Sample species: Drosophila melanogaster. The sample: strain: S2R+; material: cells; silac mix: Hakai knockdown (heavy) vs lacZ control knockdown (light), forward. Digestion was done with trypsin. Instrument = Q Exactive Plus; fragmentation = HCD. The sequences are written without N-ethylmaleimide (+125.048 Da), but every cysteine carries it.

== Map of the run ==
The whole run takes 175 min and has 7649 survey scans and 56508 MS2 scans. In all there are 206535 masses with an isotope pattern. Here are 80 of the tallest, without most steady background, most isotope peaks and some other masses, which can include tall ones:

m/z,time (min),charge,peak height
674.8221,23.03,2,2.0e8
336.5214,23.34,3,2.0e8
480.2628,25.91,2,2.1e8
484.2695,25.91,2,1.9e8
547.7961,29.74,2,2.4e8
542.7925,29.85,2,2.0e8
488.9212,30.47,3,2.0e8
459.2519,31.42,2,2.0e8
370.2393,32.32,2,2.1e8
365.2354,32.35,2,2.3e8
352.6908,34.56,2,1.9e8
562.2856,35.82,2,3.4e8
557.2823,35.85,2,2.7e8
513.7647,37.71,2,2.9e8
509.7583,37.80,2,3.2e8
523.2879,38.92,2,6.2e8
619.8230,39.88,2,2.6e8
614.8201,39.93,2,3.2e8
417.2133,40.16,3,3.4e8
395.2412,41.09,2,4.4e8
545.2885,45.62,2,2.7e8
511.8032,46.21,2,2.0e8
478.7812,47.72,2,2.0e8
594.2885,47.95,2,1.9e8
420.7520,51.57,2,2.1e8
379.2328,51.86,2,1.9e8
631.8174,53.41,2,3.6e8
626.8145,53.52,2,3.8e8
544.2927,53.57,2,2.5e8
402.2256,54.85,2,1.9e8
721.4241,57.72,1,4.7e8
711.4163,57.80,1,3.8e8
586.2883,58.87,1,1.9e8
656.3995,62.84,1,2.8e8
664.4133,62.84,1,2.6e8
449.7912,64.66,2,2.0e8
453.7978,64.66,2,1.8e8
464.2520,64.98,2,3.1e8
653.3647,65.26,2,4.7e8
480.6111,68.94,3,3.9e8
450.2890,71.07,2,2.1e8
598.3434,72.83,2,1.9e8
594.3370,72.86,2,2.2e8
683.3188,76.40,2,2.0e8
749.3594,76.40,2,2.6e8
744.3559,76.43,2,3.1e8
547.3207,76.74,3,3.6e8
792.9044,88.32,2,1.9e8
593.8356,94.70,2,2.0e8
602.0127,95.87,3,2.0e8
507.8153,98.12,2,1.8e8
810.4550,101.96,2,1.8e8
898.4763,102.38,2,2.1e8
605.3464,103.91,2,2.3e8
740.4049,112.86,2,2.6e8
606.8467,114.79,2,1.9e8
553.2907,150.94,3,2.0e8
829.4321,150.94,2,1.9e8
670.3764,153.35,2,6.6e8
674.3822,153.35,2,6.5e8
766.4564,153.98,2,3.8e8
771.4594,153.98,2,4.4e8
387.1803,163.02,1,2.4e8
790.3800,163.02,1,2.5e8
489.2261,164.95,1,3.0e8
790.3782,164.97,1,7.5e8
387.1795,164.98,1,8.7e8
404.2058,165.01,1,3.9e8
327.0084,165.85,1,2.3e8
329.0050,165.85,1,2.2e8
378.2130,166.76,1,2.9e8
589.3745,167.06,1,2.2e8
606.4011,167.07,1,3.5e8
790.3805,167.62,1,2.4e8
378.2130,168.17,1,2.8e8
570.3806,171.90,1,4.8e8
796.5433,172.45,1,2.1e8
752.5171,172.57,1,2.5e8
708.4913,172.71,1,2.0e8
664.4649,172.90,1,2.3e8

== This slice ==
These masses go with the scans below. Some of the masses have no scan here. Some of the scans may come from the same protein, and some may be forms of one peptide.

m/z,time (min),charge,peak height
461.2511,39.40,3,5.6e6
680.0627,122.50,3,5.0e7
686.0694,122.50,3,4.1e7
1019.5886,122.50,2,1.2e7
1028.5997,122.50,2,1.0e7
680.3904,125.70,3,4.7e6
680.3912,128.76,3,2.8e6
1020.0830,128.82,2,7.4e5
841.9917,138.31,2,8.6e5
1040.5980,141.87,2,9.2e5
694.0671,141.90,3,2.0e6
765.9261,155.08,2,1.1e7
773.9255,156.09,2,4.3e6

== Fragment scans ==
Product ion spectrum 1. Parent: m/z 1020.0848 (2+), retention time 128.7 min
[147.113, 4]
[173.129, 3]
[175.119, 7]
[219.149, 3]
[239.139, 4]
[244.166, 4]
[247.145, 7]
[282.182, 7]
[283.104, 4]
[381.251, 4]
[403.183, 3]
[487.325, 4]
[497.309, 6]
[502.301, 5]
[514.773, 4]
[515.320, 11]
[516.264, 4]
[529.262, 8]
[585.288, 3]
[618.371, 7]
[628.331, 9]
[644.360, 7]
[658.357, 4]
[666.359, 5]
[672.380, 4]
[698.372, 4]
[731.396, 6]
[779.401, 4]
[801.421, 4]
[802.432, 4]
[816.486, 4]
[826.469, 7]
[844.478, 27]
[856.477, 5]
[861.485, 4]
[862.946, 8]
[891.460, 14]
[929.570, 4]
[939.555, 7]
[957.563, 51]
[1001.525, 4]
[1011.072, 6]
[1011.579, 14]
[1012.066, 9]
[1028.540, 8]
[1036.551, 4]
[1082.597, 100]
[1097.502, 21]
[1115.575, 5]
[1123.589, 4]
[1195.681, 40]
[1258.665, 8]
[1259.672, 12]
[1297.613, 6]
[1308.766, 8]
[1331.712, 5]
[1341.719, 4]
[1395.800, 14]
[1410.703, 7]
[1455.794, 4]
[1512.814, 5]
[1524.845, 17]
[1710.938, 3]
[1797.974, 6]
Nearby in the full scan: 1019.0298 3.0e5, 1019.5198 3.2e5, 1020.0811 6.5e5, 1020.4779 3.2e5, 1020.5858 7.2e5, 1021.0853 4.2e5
Explained peaks: y1 +R = 175.119; y6 = 672.380; y7 +E = 801.421; y10 +PAL = 1082.597; y11 +I = 1195.681; y12 +I = 1308.766; y13 +S = 1395.800; y14 +Q[Deamidated] = 1524.845; y16 +SV = 1710.938; y17 +S = 1797.974; b5 = 515.320; b6 +Q[Deamidated] = 644.360; b7 +S = 731.396; b8 +I = 844.478; b9 +I = 957.563; b5-H2O = 497.309; b8-H2O = 826.469; b9-H2O = 939.555; a5 = 487.325; a8 = 816.486; a9 = 929.570; precursor-H2O^2 = 1011.072; internal-IPA = 282.182; internal-SSVQ[Deamidated] = 403.183; y7 iso1 = 802.432; precursor-H2O^2 iso1 = 1011.579
ID: KISSVQ[Deamidated]SIIPALELANAQR [very high, 99%]

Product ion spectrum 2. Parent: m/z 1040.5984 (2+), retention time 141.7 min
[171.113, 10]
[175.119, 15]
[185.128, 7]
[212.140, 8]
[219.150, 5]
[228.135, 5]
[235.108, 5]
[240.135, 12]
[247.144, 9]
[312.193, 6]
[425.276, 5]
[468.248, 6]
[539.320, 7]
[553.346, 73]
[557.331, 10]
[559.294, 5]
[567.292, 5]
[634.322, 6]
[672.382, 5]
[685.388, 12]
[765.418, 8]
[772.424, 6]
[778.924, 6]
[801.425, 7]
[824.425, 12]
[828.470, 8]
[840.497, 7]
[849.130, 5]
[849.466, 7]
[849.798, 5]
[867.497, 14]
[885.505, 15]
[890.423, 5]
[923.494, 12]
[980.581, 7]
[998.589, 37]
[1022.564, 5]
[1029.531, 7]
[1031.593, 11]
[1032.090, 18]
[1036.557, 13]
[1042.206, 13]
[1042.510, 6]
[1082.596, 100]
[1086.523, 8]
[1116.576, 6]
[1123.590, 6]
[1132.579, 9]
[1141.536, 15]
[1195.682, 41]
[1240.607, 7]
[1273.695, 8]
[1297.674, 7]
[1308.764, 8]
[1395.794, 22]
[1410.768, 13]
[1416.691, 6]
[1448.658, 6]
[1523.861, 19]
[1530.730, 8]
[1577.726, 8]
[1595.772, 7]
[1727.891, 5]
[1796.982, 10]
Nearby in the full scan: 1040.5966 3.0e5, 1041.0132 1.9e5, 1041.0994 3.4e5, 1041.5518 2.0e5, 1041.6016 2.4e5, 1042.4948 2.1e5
Against scan 1, this peptide measures about 41.03 Da heavier. Shared peaks include that scan's y1, y6, y7, y10, y11, y12 and y13. Shifted by that mass: scan 1's b6 to 685.388, b7 to 772.424, b8 to 885.505, b9 to 998.589.
Explained peaks: y1 +R = 175.119; y5 = 559.294; y6 +L = 672.382; y7 +E = 801.425; y10 +PAL = 1082.596; y11 +I = 1195.682; y12 +I = 1308.764; y13 +S = 1395.794; y14 +Q = 1523.861; y17 +SSV = 1796.982; b1 +[Acetyl]-K = 171.113; b5 = 557.331; b6 +Q = 685.388; b7 +S = 772.424; b8 +I = 885.505; b9 +I = 998.589; b5-H2O = 539.320; b8-H2O = 867.497; b9-H2O = 980.581; precursor-H2O^2 = 1031.593; internal-AL = 185.128; internal-VQ = 228.135; precursor-H2O^2 iso1 = 1032.090
ID: [Acetyl]-KISSVQSIIPALELANAQR [high, 85%]

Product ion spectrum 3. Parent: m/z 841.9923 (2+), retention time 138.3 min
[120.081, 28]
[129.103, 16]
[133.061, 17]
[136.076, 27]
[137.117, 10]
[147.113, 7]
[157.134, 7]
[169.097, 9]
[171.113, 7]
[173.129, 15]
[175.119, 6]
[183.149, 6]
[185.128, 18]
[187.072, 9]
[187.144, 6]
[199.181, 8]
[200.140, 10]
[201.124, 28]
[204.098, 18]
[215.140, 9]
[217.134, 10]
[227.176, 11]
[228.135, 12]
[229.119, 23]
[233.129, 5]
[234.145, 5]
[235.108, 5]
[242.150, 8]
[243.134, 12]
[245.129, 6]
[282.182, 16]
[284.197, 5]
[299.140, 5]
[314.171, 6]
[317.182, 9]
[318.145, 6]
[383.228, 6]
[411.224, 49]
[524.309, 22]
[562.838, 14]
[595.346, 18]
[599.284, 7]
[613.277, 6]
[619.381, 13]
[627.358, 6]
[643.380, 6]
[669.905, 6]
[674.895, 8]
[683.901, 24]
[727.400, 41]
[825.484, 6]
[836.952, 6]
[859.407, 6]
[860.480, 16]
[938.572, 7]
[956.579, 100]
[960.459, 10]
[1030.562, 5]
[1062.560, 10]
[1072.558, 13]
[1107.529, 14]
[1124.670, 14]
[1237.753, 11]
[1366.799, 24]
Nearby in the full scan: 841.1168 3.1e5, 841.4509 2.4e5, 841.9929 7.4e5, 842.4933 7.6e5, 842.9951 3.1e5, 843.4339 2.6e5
Explained peaks: y1 +N = 133.061; y2 +A = 204.098; y3 +L = 317.182; y7 = 727.400; b6 = 643.380; b9 +SII = 956.579; b11 +PA = 1124.670; b11^2 = 562.838; b12 +L = 1237.753; b12^2 = 619.381; b13 +E = 1366.799; b13^2 = 683.901; y2-NH3 = 187.072; b8-H2O = 825.484; b9-H2O = 938.572; b13-H2O^2 = 674.895; internal-IPA = 282.182; internal-ALE = 314.171; internal-PALE = 411.224; internal-PALEL = 524.309; internal-PALELA = 595.346
ID: KISSVQSIIPALELAN [high, 90%]

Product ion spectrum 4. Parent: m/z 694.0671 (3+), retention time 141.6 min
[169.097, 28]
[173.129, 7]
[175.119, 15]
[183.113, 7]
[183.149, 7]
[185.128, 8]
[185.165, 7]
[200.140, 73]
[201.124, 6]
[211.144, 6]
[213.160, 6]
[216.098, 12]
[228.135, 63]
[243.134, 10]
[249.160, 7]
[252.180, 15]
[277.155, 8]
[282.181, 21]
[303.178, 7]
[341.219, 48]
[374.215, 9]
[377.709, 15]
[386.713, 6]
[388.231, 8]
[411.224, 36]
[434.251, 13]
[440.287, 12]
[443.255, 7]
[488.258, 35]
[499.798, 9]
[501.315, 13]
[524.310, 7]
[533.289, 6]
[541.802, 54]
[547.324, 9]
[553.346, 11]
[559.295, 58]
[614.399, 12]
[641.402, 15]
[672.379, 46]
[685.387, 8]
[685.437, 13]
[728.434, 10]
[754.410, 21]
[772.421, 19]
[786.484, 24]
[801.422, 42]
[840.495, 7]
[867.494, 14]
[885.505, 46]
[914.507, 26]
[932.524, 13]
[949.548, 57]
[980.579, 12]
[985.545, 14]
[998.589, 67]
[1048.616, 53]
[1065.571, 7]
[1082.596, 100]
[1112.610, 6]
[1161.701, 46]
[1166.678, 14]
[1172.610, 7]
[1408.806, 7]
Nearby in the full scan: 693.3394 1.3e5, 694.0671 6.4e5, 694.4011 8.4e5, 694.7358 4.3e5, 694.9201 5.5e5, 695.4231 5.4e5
Explained peaks: y1 +R = 175.119; y2 +Q = 303.178; y3 +A = 374.215; y4 +N = 488.258; y5 +A = 559.295; y6 +L = 672.379; y7 +E = 801.422; y8 +L = 914.507; y9 +A = 985.545; y10 +P = 1082.596; y10^2 = 541.802; b6 = 685.387; b7 +S = 772.421; b7^2 = 386.713; b8 +I = 885.505; b8^2 = 443.255; b9 +I = 998.589; b9^2 = 499.798; b11 +PA = 1166.678; b13 +LE = 1408.806; y10-NH3 = 1065.571; y10-NH3^2 = 533.289; b7-H2O = 754.410; b7-H2O^2 = 377.709; b8-H2O = 867.494; b8-H2O^2 = 434.251; b9-H2O = 980.579; internal-PA = 169.097; internal-IS-CO = 173.129; internal-IS-H2O = 183.113; internal-IP-CO = 183.149; internal-AL = 185.128; internal-VQ-CO = 200.140; internal-IS = 201.124; internal-IP = 211.144; internal-QS = 216.098; internal-VQ = 228.135; internal-LE = 243.134; internal-IPA = 282.181; internal-PALE = 411.224; internal-PALEL = 524.310
ID: [Acetyl]-KISSVQSIIPALELANAQR [low, 45%]

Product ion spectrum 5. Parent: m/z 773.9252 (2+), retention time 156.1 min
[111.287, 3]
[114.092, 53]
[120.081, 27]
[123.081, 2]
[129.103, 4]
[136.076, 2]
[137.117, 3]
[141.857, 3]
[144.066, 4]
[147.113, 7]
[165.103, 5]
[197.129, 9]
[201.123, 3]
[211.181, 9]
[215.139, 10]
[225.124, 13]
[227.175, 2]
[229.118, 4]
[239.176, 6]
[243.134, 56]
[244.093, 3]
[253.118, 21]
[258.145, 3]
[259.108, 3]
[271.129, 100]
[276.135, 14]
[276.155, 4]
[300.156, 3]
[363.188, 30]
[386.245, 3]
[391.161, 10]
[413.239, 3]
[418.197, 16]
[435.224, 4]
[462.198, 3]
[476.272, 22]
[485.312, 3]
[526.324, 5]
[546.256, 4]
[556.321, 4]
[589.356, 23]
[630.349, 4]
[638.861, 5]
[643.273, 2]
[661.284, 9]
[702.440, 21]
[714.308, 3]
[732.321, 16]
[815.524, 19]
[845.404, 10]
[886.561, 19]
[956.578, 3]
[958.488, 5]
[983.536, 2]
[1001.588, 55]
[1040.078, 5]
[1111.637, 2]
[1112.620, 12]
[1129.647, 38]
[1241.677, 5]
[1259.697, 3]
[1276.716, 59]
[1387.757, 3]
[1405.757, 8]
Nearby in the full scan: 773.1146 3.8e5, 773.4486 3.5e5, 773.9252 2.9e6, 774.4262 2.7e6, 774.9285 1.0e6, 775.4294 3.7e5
Explained peaks: y1 +K = 147.113; y2 +E = 276.155; y3 +S = 363.188; y4 +L = 476.272; y5 +L = 589.356; y6 +L = 702.440; y7 +L = 815.524; y8 +A = 886.561; y9 +D = 1001.588; y10 +Q = 1129.647; y11 +F = 1276.716; y11^2 = 638.861; y12 +E = 1405.757; b2 +[Acetyl]-VE = 271.129; b3 +F = 418.197; b4 +Q = 546.256; b5 +D = 661.284; b6 +A = 732.321; b7 +L = 845.404; b8 +L = 958.488; y1-H2O = 129.103; y2-H2O = 258.145; y10-H2O = 1111.637; y10-NH3 = 1112.620; y10-H2O^2 = 556.321; y11-NH3 = 1259.697; y11-NH3^2 = 630.349; y12-H2O = 1387.757; b2-H2O = 253.118; b5-H2O = 643.273; b6-H2O = 714.308; a1 = 114.092; a2 = 243.134; internal-LS = 201.123; internal-LL = 227.175; internal-QD = 244.093; internal-FQ = 276.135; internal-DAL = 300.156; internal-FQD = 391.161; internal-DALL = 413.239; internal-FQDA = 462.198; imm. F = 120.081
ID: [Acetyl]-VEFQDALLLLSEK [moderate, 80%]

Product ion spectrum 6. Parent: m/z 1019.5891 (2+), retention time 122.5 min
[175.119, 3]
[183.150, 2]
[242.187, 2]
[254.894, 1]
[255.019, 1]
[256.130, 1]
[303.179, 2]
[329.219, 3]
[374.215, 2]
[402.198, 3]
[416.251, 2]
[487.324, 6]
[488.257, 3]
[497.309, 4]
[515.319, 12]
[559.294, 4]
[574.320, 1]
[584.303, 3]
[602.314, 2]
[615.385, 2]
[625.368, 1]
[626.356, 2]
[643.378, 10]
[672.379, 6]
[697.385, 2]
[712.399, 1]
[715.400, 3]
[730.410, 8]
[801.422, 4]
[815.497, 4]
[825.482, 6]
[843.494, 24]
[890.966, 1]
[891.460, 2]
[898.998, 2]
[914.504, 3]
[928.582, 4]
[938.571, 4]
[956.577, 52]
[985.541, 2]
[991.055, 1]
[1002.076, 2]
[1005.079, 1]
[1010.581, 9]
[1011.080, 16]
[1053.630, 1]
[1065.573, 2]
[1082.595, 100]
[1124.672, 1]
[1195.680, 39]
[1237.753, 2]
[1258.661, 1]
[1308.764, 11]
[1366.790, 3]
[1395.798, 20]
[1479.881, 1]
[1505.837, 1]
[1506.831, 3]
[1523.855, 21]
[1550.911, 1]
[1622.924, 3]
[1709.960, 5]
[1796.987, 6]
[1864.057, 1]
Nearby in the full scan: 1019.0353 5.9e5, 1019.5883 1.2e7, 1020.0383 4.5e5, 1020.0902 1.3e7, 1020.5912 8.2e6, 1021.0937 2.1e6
Relative to scan 1, the neutral mass is about 0.99 Da lighter. Shared peaks include that scan's b5, y1, y6, y7, y10, y11, y12 and y13. Shifted by that mass: scan 1's b6 to 643.378, b7 to 730.410, b8 to 843.494, b9 to 956.577, y14 to 1523.855.
Explained peaks: y1 +R = 175.119; y2 +Q = 303.179; y3 +A = 374.215; y4 +N = 488.257; y5 +A = 559.294; y6 +L = 672.379; y7 +E = 801.422; y8 +L = 914.504; y9 +A = 985.541; y10 +P = 1082.595; y11 +I = 1195.680; y12 +I = 1308.764; y13 +S = 1395.798; y14 +Q = 1523.855; y15 +V = 1622.924; y16 +S = 1709.960; y17 +S = 1796.987; y17^2 = 898.998; b2 +KI = 242.187; b3 +S = 329.219; b4 +S = 416.251; b5 +V = 515.319; b6 +Q = 643.378; b7 +S = 730.410; b8 +I = 843.494; b9 +I = 956.577; b10 +P = 1053.630; b11 +A = 1124.672; b12 +L = 1237.753; b13 +E = 1366.790; b14 +L = 1479.881; b15 +A = 1550.911; b18 +NAQ = 1864.057; y10-NH3 = 1065.573; y14-H2O = 1505.837; y14-NH3 = 1506.831; b5-H2O = 497.309; b6-H2O = 625.368; b6-NH3 = 626.356; b7-H2O = 712.399; b8-H2O = 825.482; b9-H2O = 938.571; a5 = 487.324; a6 = 615.385; a8 = 815.497; a9 = 928.582; precursor-H2O^2 = 1010.581; precursor-NH3^2 = 1011.080; internal-SSVQ = 402.198
ID: KISSVQSIIPALELANAQR [very high, 99%]

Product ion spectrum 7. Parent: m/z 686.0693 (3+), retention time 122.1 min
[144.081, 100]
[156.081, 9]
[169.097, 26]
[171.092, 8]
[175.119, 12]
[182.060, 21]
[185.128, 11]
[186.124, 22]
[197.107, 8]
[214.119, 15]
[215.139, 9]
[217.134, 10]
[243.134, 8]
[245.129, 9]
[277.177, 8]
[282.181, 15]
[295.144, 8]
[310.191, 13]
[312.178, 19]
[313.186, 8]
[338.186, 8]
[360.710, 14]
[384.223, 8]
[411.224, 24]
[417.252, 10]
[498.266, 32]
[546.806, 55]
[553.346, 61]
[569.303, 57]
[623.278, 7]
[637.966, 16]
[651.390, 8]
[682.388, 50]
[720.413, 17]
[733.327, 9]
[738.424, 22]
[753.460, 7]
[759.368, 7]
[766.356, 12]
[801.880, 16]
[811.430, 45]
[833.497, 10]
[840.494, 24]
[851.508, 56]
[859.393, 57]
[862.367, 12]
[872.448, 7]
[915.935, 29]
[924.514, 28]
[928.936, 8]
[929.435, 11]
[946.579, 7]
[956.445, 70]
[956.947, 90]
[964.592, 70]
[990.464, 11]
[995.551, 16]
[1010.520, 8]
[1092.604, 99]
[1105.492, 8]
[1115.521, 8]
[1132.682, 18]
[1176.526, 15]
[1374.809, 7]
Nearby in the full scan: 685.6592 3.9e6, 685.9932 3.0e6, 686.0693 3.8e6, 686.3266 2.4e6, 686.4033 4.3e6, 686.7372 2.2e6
Explained peaks: y1 +R[Label:13C(6)15N(4)] = 185.128; y2 +Q = 313.186; y3 +A = 384.223; y4 +N = 498.266; y5 +A = 569.303; y6 +L = 682.388; y7 +E = 811.430; y8 +L = 924.514; y9 +A = 995.551; y10 +P = 1092.604; y10^2 = 546.806; b6 = 651.390; b7 +S = 738.424; b8 +I = 851.508; b9 +I = 964.592; b11 +PA = 1132.682; b13 +LE = 1374.809; b7-H2O = 720.413; b7-H2O^2 = 360.710; b8-H2O = 833.497; b8-H2O^2 = 417.252; b9-H2O = 946.579; internal-PA = 169.097; internal-LE-CO = 215.139; internal-LE = 243.134; internal-IPA = 282.181; internal-PALE = 411.224
ID: K[Label:13C(6)15N(2)]ISSVQSIIPALELANAQR[Label:13C(6)15N(4)] [very high, 99%]

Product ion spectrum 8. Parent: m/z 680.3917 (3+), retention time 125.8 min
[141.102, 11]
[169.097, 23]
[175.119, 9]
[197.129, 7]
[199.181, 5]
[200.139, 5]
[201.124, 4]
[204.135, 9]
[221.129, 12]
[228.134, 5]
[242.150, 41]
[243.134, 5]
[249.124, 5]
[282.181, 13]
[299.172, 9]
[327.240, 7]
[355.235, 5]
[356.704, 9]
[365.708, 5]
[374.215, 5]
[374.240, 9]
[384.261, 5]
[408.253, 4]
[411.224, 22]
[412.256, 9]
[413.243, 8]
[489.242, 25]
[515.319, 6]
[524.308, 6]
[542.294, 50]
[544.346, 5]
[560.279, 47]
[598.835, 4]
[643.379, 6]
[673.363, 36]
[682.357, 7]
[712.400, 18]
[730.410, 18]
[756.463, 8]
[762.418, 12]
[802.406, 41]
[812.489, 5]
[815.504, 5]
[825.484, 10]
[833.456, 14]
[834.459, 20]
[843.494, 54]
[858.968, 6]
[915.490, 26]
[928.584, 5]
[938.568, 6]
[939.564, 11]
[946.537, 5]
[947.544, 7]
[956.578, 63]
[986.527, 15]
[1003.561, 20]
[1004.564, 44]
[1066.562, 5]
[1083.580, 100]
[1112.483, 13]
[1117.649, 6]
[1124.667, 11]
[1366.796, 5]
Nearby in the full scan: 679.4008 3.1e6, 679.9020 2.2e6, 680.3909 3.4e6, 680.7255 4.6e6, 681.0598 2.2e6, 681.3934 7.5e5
Compared with scan 6, this peptide measures about 0.99 Da heavier. The peaks in common include scan 6's b6, b7, b8, b9, b11, b13, y1 and y3. Moved by the same mass: scan 6's y4 to 489.242, y5 to 560.279, y6 to 673.363, y7 to 802.406, y8 to 915.490.
Explained peaks: y1 +R = 175.119; y3 +AQ = 374.215; y4 +N[Deamidated] = 489.242; y5 +A = 560.279; y6 +L = 673.363; y7 +E = 802.406; y8 +L = 915.490; y9 +A = 986.527; y10 +P = 1083.580; y10^2 = 542.294; y11^2 +I = 598.835; b5 = 515.319; b6 +Q = 643.379; b7 +S = 730.410; b7^2 = 365.708; b8 +I = 843.494; b9 +I = 956.578; b11 +PA = 1124.667; b13 +LE = 1366.796; y10-NH3 = 1066.562; b7-H2O = 712.400; b7-H2O^2 = 356.704; b8-H2O = 825.484; b8-H2O^2 = 413.243; b9-H2O = 938.568; a8 = 815.504; a9 = 928.584; internal-PA-CO = 141.102; internal-PA = 169.097; internal-VQ-CO = 200.139; internal-IS = 201.124; internal-VQ = 228.134; internal-LE = 243.134; internal-IPA = 282.181; internal-PALE = 411.224; internal-PALEL = 524.308
ID: KISSVQSIIPALELAN[Deamidated]AQR [high, 90%]; alternatively KISSVQSIIPALELANAQ[Deamidated]R [very low, 10%]

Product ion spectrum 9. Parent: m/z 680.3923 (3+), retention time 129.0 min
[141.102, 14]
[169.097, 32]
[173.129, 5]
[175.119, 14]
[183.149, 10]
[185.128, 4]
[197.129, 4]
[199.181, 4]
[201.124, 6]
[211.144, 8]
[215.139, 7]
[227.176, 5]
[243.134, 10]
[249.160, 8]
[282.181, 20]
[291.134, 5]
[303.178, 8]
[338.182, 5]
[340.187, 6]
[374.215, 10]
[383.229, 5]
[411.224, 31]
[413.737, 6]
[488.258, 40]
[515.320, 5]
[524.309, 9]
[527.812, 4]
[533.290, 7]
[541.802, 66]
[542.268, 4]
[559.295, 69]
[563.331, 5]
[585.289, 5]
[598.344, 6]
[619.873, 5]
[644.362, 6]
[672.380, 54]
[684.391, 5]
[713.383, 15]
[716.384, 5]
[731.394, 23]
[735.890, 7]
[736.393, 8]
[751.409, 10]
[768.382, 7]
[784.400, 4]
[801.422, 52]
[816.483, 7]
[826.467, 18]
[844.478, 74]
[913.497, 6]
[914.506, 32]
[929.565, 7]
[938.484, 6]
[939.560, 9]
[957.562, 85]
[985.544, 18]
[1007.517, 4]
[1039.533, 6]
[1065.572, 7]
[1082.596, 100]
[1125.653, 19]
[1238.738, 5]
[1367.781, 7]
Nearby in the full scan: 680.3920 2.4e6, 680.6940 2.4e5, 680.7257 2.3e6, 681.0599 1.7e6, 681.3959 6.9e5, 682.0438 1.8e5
The same neutral mass as scan 1, in a different charge state and at about the same time. The peaks in common include that scan's b6, b7, b8, b9, y1, y6, y7 and y10.
Explained peaks: y1 +R = 175.119; y2 +Q = 303.178; y3 +A = 374.215; y4 +N = 488.258; y5 +A = 559.295; y6 +L = 672.380; y7 +E = 801.422; y8 +L = 914.506; y9 +A = 985.544; y10 +P = 1082.596; y10^2 = 541.802; y11^2 +I = 598.344; b5 = 515.320; b6 +Q[Deamidated] = 644.362; b7 +S = 731.394; b8 +I = 844.478; b9 +I = 957.562; b10^2 +P = 527.812; b11 +A = 1125.653; b11^2 = 563.331; b12 +L = 1238.738; b12^2 = 619.873; b13 +E = 1367.781; b13^2 = 684.391; y5-NH3 = 542.268; y7-NH3 = 784.400; y10-NH3 = 1065.572; y10-NH3^2 = 533.290; b5-H2O^2 = 249.160; b7-H2O = 713.383; b8-H2O = 826.467; b8-H2O^2 = 413.737; b9-H2O = 939.560; a8 = 816.483; a9 = 929.565; internal-PA-CO = 141.102; internal-PA = 169.097; internal-IS-CO = 173.129; internal-IP-CO = 183.149; internal-AL = 185.128; internal-II-CO = 199.181; internal-IS = 201.124; internal-IP = 211.144; internal-LE-CO = 215.139; internal-II = 227.176; internal-LE = 243.134; internal-IPA = 282.181; internal-PALE = 411.224; internal-PALEL = 524.309
ID: KISSVQ[Deamidated]SIIPALELANAQR [very high, 99%]

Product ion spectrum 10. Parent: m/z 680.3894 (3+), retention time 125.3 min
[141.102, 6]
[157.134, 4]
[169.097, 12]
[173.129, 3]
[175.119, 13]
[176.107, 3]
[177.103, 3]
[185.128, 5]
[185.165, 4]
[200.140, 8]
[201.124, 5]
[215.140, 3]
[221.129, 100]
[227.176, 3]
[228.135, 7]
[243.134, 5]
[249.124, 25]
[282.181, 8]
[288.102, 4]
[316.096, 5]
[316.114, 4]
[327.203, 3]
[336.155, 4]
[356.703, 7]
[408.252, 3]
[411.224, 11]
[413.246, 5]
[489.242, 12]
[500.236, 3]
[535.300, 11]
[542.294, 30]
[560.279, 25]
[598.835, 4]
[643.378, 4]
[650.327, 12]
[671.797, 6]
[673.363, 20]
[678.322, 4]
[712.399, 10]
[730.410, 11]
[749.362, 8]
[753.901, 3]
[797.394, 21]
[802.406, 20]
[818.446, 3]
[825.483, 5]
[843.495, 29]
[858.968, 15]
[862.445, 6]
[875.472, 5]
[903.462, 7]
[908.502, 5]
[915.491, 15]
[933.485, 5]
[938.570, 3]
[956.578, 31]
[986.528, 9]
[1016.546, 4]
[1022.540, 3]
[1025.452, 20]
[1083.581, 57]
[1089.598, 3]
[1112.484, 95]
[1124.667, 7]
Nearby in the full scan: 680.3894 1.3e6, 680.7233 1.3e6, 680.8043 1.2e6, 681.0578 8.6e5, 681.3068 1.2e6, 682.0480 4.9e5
The same precursor as scan 8 and at about the same time. A modification may sit on another residue here, which would move the fragments between the two sites. Shared peaks include that scan's y5, y6, y7, y8, y9, y10, y10^2 and y11^2.
Explained peaks: y1 +R = 175.119; y4 +NAQ[Deamidated] = 489.242; y5 +A = 560.279; y6 +L = 673.363; y7 +E = 802.406; y8 +L = 915.491; y9 +A = 986.528; y10 +P = 1083.581; y10^2 = 542.294; y11^2 +I = 598.835; b6 = 643.378; b7 +S = 730.410; b8 +I = 843.495; b9 +I = 956.578; b11 +PA = 1124.667; b7-H2O = 712.399; b7-H2O^2 = 356.703; b8-H2O = 825.483; b8-H2O^2 = 413.246; b9-H2O = 938.570; internal-IPA = 282.181; internal-PALE = 411.224
ID: KISSVQSIIPALELANAQ[Deamidated]R [moderate, 75%]; alternatively KISSVQSIIPALELAN[Deamidated]AQR [very low, 20%]

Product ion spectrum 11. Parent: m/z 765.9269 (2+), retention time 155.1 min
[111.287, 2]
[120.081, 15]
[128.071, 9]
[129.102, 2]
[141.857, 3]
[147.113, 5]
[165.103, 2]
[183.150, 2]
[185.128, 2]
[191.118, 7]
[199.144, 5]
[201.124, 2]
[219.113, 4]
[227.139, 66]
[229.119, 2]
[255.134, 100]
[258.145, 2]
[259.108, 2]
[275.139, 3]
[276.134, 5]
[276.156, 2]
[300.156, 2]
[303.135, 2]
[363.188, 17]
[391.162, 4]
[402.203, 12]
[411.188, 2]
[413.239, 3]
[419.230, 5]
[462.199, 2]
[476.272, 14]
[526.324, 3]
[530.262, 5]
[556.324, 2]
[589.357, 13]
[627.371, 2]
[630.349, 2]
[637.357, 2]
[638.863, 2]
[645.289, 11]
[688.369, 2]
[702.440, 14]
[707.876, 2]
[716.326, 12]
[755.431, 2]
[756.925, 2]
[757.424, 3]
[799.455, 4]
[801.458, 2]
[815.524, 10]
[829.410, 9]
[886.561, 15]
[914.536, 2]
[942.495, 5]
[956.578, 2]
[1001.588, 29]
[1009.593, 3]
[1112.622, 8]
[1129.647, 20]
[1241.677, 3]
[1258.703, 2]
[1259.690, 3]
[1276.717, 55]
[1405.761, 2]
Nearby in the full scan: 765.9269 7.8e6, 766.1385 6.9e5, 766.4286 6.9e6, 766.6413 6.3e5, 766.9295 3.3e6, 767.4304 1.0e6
Explained peaks: y1 +K = 147.113; y2 +E = 276.156; y3 +S = 363.188; y4 +L = 476.272; y5 +L = 589.357; y6 +L = 702.440; y7 +L = 815.524; y8 +A = 886.561; y9 +D = 1001.588; y10 +Q = 1129.647; y11 +F = 1276.717; y11^2 = 638.863; y12 +E = 1405.761; b2 +[Delta:H(2)C(2)]-VE = 255.134; b3 +F = 402.203; b4 +Q = 530.262; b5 +D = 645.289; b6 +A = 716.326; b7 +L = 829.410; b8 +L = 942.495; y1-H2O = 129.102; y2-H2O = 258.145; y10-NH3 = 1112.622; y10-H2O^2 = 556.324; y11-H2O = 1258.703; y11-NH3 = 1259.690; y11-NH3^2 = 630.349; a2 = 227.139; precursor-H2O^2 = 756.925; internal-AL = 185.128; internal-LS = 201.124; internal-FQ = 276.134; internal-DAL = 300.156; internal-FQD = 391.162; internal-DALL = 413.239; internal-FQDA = 462.199; imm. F = 120.081; precursor-H2O^2 iso1 = 757.424
ID: [Delta:H(2)C(2)]-VEFQDALLLLSEK [moderate, 80%]

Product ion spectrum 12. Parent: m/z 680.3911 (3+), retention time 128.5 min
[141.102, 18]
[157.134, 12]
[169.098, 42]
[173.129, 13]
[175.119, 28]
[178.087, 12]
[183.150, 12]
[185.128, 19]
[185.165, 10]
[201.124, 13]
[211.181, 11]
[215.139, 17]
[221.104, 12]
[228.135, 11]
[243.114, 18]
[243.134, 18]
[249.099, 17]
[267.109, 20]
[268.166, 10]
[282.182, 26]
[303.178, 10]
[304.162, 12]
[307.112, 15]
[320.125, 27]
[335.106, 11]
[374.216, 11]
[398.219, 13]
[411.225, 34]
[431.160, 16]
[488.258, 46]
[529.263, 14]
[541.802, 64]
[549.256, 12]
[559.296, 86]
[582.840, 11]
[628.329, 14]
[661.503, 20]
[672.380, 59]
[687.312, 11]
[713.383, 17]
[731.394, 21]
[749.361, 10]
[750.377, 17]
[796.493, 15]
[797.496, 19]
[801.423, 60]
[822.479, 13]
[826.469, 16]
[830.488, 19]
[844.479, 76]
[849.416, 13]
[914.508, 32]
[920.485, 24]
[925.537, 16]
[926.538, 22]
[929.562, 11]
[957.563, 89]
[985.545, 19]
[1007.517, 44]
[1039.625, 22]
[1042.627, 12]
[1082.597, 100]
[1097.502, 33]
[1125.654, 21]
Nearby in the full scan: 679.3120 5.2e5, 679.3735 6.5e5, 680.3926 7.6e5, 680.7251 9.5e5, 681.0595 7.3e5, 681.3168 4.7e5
The same neutral mass as scan 1, at another charge and at about the same time. Recurring here: that scan's b7, b8, b9, y1, y6, y7 and y10.
Explained peaks: y1 +R = 175.119; y2 +Q = 303.178; y3 +A = 374.216; y4 +N = 488.258; y5 +A = 559.296; y6 +L = 672.380; y7 +E = 801.423; y8 +L = 914.508; y9 +A = 985.545; y10 +P = 1082.597; y10^2 = 541.802; b7 = 731.394; b8 +I = 844.479; b9 +I = 957.563; b11 +PA = 1125.654; b7-H2O = 713.383; b8-H2O = 826.469; internal-PA-CO = 141.102; internal-AL-CO = 157.134; internal-PA = 169.098; internal-IS-CO = 173.129; internal-AL = 185.128; internal-IS = 201.124; internal-LE-CO = 215.139; internal-LE = 243.134; internal-IPA = 282.182; internal-PALE = 411.225
ID: KISSVQ[Deamidated]SIIPALELANAQR [high, 90%]

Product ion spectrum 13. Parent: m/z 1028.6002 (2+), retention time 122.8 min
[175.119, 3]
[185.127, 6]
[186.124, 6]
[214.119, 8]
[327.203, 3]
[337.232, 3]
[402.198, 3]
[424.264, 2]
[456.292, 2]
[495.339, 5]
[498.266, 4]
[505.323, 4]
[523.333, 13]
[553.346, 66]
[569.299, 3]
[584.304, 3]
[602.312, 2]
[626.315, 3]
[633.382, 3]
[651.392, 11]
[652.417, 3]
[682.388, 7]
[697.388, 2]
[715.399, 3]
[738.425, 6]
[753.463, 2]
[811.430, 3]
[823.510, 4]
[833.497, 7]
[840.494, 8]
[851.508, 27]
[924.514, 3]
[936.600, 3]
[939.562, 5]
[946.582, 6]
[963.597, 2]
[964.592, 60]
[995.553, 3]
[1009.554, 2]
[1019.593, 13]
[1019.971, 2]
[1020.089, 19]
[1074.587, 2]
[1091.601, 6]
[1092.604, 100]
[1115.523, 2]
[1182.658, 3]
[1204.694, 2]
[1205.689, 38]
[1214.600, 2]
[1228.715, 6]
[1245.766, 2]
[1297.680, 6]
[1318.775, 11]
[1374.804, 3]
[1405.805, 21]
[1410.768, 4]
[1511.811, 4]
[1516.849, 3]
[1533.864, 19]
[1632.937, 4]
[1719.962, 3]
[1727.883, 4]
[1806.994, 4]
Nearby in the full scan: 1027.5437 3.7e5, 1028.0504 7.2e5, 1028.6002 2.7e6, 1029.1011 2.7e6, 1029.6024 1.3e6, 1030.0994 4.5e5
Same neutral mass as scan 7, in a different charge state. Shared peaks include that scan's y1, y4, y5, y6, y7, y8, y9 and y10.
Explained peaks: y1 +R[Label:13C(6)15N(4)] = 185.127; y4 +NAQ = 498.266; y5 +A = 569.299; y6 +L = 682.388; y7 +E = 811.430; y8 +L = 924.514; y9 +A = 995.553; y10 +P = 1092.604; y11 +I = 1205.689; y12 +I = 1318.775; y13 +S = 1405.805; y14 +Q = 1533.864; y15 +V = 1632.937; y16 +S = 1719.962; y17 +S = 1806.994; b3 +K[Label:13C(6)15N(2)]IS = 337.232; b4 +S = 424.264; b5 +V = 523.333; b6 +Q = 651.392; b7 +S = 738.425; b8 +I = 851.508; b9 +I = 964.592; b12 +PAL = 1245.766; b13 +E = 1374.804; y10-H2O = 1074.587; y14-NH3 = 1516.849; b5-H2O = 505.323; b6-H2O = 633.382; b8-H2O = 833.497; b9-H2O = 946.582; a5 = 495.339; a8 = 823.510; a9 = 936.600; precursor-H2O^2 = 1019.593; precursor-NH3^2 = 1020.089; internal-SSVQ = 402.198
ID: K[Label:13C(6)15N(2)]ISSVQSIIPALELANAQR[Label:13C(6)15N(4)] [very high, 99%]

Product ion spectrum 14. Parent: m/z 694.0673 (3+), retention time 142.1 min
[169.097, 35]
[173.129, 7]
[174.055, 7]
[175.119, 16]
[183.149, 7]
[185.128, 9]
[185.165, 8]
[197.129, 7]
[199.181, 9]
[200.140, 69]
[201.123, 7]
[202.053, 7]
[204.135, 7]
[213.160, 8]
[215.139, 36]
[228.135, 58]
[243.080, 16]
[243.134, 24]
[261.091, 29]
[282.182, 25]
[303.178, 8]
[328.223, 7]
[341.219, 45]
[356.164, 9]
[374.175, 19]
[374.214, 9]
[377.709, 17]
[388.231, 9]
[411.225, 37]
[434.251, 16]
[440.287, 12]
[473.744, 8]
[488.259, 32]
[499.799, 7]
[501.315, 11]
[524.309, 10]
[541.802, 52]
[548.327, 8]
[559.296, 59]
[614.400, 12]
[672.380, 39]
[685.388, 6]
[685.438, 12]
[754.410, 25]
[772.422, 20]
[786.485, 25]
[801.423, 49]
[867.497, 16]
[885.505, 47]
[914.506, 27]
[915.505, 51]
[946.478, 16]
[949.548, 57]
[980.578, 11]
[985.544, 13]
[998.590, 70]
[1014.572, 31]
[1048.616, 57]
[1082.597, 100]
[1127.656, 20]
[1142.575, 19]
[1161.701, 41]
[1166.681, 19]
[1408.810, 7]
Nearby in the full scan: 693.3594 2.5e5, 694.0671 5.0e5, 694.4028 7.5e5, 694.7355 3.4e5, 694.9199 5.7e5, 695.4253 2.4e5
Explained peaks: y1 +R = 175.119; y2 +Q = 303.178; y3 +A = 374.214; y4 +N = 488.259; y5 +A = 559.296; y6 +L = 672.380; y7 +E = 801.423; y8 +L = 914.506; y9 +A = 985.544; y10 +P = 1082.597; y10^2 = 541.802; b6 = 685.388; b7 +S = 772.422; b8 +I = 885.505; b9 +I = 998.590; b9^2 = 499.799; b10^2 +P = 548.327; b11 +A = 1166.681; b13 +LE = 1408.810; b7-H2O = 754.410; b7-H2O^2 = 377.709; b8-H2O = 867.497; b8-H2O^2 = 434.251; b9-H2O = 980.578; internal-PA = 169.097; internal-IS-CO = 173.129; internal-AL = 185.128; internal-VQ-CO = 200.140; internal-IS = 201.123; internal-LE-CO = 215.139; internal-VQ = 228.135; internal-LE = 243.134; internal-IPA = 282.182; internal-PALE = 411.225; internal-PALEL = 524.309
ID: [Acetyl]-KISSVQSIIPALELANAQR [low, 40%]

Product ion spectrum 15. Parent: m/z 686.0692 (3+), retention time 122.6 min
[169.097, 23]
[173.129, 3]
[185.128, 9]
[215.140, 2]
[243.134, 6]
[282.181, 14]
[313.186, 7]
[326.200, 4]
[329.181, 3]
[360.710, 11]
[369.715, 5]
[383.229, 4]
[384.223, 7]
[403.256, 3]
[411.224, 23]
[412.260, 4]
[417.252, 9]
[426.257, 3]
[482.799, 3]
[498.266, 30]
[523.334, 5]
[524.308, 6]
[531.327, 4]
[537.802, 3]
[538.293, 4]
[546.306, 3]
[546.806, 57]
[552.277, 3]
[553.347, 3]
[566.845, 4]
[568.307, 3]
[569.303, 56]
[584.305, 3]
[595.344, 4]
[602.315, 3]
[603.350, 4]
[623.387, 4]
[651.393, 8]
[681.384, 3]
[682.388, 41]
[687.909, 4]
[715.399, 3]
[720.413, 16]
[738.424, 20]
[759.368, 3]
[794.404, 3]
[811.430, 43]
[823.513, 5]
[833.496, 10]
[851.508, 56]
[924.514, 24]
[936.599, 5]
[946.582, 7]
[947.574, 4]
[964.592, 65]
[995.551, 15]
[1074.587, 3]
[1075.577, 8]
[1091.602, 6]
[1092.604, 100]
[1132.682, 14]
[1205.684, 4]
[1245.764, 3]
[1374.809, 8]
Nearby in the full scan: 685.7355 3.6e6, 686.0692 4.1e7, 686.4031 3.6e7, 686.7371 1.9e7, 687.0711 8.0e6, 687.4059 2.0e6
The same neutral mass as scan 13, at another charge and at about the same time. The peaks in common include scan 13's y4, y5, y6, y7, y8, y9, y10 and y11.
Explained peaks: y1 +R[Label:13C(6)15N(4)] = 185.128; y2 +Q = 313.186; y3 +A = 384.223; y4 +N = 498.266; y5 +A = 569.303; y6 +L = 682.388; y7 +E = 811.430; y8 +L = 924.514; y9 +A = 995.551; y10 +P = 1092.604; y10^2 = 546.806; y11 +I = 1205.684; y11^2 = 603.350; b5 = 523.334; b6 +Q = 651.393; b6^2 = 326.200; b7 +S = 738.424; b7^2 = 369.715; b8 +I = 851.508; b8^2 = 426.257; b9 +I = 964.592; b9^2 = 482.799; b10^2 +P = 531.327; b11 +A = 1132.682; b11^2 = 566.845; b12 +L = 1245.764; b12^2 = 623.387; b13 +E = 1374.809; b13^2 = 687.909; y5-NH3 = 552.277; y7-NH3 = 794.404; y10-H2O = 1074.587; y10-NH3 = 1075.577; y10-H2O^2 = 537.802; y10-NH3^2 = 538.293; b7-H2O = 720.413; b7-H2O^2 = 360.710; b8-H2O = 833.496; b8-H2O^2 = 417.252; b9-H2O = 946.582; b9-NH3 = 947.574; a8 = 823.513; a9 = 936.599; internal-PA = 169.097; internal-LE-CO = 215.140; internal-LE = 243.134; internal-IPA = 282.181; internal-QSI = 329.181; internal-PALE = 411.224; internal-PALEL = 524.308; internal-PALELA = 595.344
ID: K[Label:13C(6)15N(2)]ISSVQSIIPALELANAQR[Label:13C(6)15N(4)] [very high, 99%]

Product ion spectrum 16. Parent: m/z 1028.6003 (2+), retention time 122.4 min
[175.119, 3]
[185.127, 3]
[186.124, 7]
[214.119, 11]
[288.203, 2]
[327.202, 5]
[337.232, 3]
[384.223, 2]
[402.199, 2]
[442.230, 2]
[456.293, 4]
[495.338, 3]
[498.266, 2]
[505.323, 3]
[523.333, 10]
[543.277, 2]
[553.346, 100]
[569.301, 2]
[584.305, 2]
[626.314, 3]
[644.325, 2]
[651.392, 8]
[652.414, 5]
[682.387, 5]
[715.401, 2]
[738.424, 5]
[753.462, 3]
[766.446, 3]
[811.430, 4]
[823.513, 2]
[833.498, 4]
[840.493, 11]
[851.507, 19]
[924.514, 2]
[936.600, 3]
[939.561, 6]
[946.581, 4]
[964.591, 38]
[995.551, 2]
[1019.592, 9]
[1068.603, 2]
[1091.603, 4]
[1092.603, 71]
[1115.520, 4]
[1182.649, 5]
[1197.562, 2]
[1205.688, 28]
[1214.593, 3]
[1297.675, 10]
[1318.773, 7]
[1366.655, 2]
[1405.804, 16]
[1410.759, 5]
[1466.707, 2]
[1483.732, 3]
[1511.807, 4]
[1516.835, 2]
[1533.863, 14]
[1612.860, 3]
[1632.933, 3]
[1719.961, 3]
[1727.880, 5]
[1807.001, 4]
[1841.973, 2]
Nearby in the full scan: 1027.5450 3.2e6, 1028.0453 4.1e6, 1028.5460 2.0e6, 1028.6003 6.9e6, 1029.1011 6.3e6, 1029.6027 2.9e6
The same neutral mass as scan 7, in a different charge state and at about the same time. The peaks in common include that scan's y3, y4, y5, y6, y7, y8, y9 and y10.
Explained peaks: y1 +R[Label:13C(6)15N(4)] = 185.127; y3 +AQ = 384.223; y4 +N = 498.266; y5 +A = 569.301; y6 +L = 682.387; y7 +E = 811.430; y8 +L = 924.514; y9 +A = 995.551; y10 +P = 1092.603; y11 +I = 1205.688; y12 +I = 1318.773; y13 +S = 1405.804; y14 +Q = 1533.863; y15 +V = 1632.933; y16 +S = 1719.961; y17 +S = 1807.001; b3 +K[Label:13C(6)15N(2)]IS = 337.232; b5 +SV = 523.333; b6 +Q = 651.392; b7 +S = 738.424; b8 +I = 851.507; b9 +I = 964.591; y14-NH3 = 1516.835; b5-H2O = 505.323; b8-H2O = 833.498; b9-H2O = 946.581; a5 = 495.338; a8 = 823.513; a9 = 936.600; precursor-H2O^2 = 1019.592; internal-SSVQ = 402.199
ID: K[Label:13C(6)15N(2)]ISSVQSIIPALELANAQR[Label:13C(6)15N(4)] [very high, 99%]

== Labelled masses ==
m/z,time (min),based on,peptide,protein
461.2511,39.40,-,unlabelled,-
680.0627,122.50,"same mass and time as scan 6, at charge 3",KISSVQSIIPALELANAQR,Hsp60A
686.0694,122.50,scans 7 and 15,K[Label:13C(6)15N(2)]ISSVQSIIPALELANAQR[Label:13C(6)15N(4)],Hsp60A
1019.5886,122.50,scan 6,KISSVQSIIPALELANAQR,Hsp60A
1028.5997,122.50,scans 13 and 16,K[Label:13C(6)15N(2)]ISSVQSIIPALELANAQR[Label:13C(6)15N(4)],Hsp60A
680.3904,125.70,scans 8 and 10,KISSVQSIIPALELAN[Deamidated]AQR (site uncertain),Hsp60A
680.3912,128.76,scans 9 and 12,KISSVQ[Deamidated]SIIPALELANAQR,Hsp60A
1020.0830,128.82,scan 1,KISSVQ[Deamidated]SIIPALELANAQR,Hsp60A
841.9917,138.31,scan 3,KISSVQSIIPALELAN,Hsp60A
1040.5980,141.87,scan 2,[Acetyl]-KISSVQSIIPALELANAQR,Hsp60A
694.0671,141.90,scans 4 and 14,[Acetyl]-KISSVQSIIPALELANAQR (only a guess),"Hsp60A, if the peptide is right"
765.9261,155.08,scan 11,[Delta:H(2)C(2)]-VEFQDALLLLSEK (uncertain),"Hsp60A, if the peptide is right"
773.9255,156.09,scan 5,[Acetyl]-VEFQDALLLLSEK (uncertain),"Hsp60A, if the peptide is right"

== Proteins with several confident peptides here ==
- Scans 1, 2, 3, 6, 7, 8, 9, 10, 12, 13, 15 and 16: 2 peptides of Heat shock protein 60A (Hsp60A, O02649). These scans cover residues 246-264 of its 573 residues. Scans 4, 5, 11 and 14 may belong here too.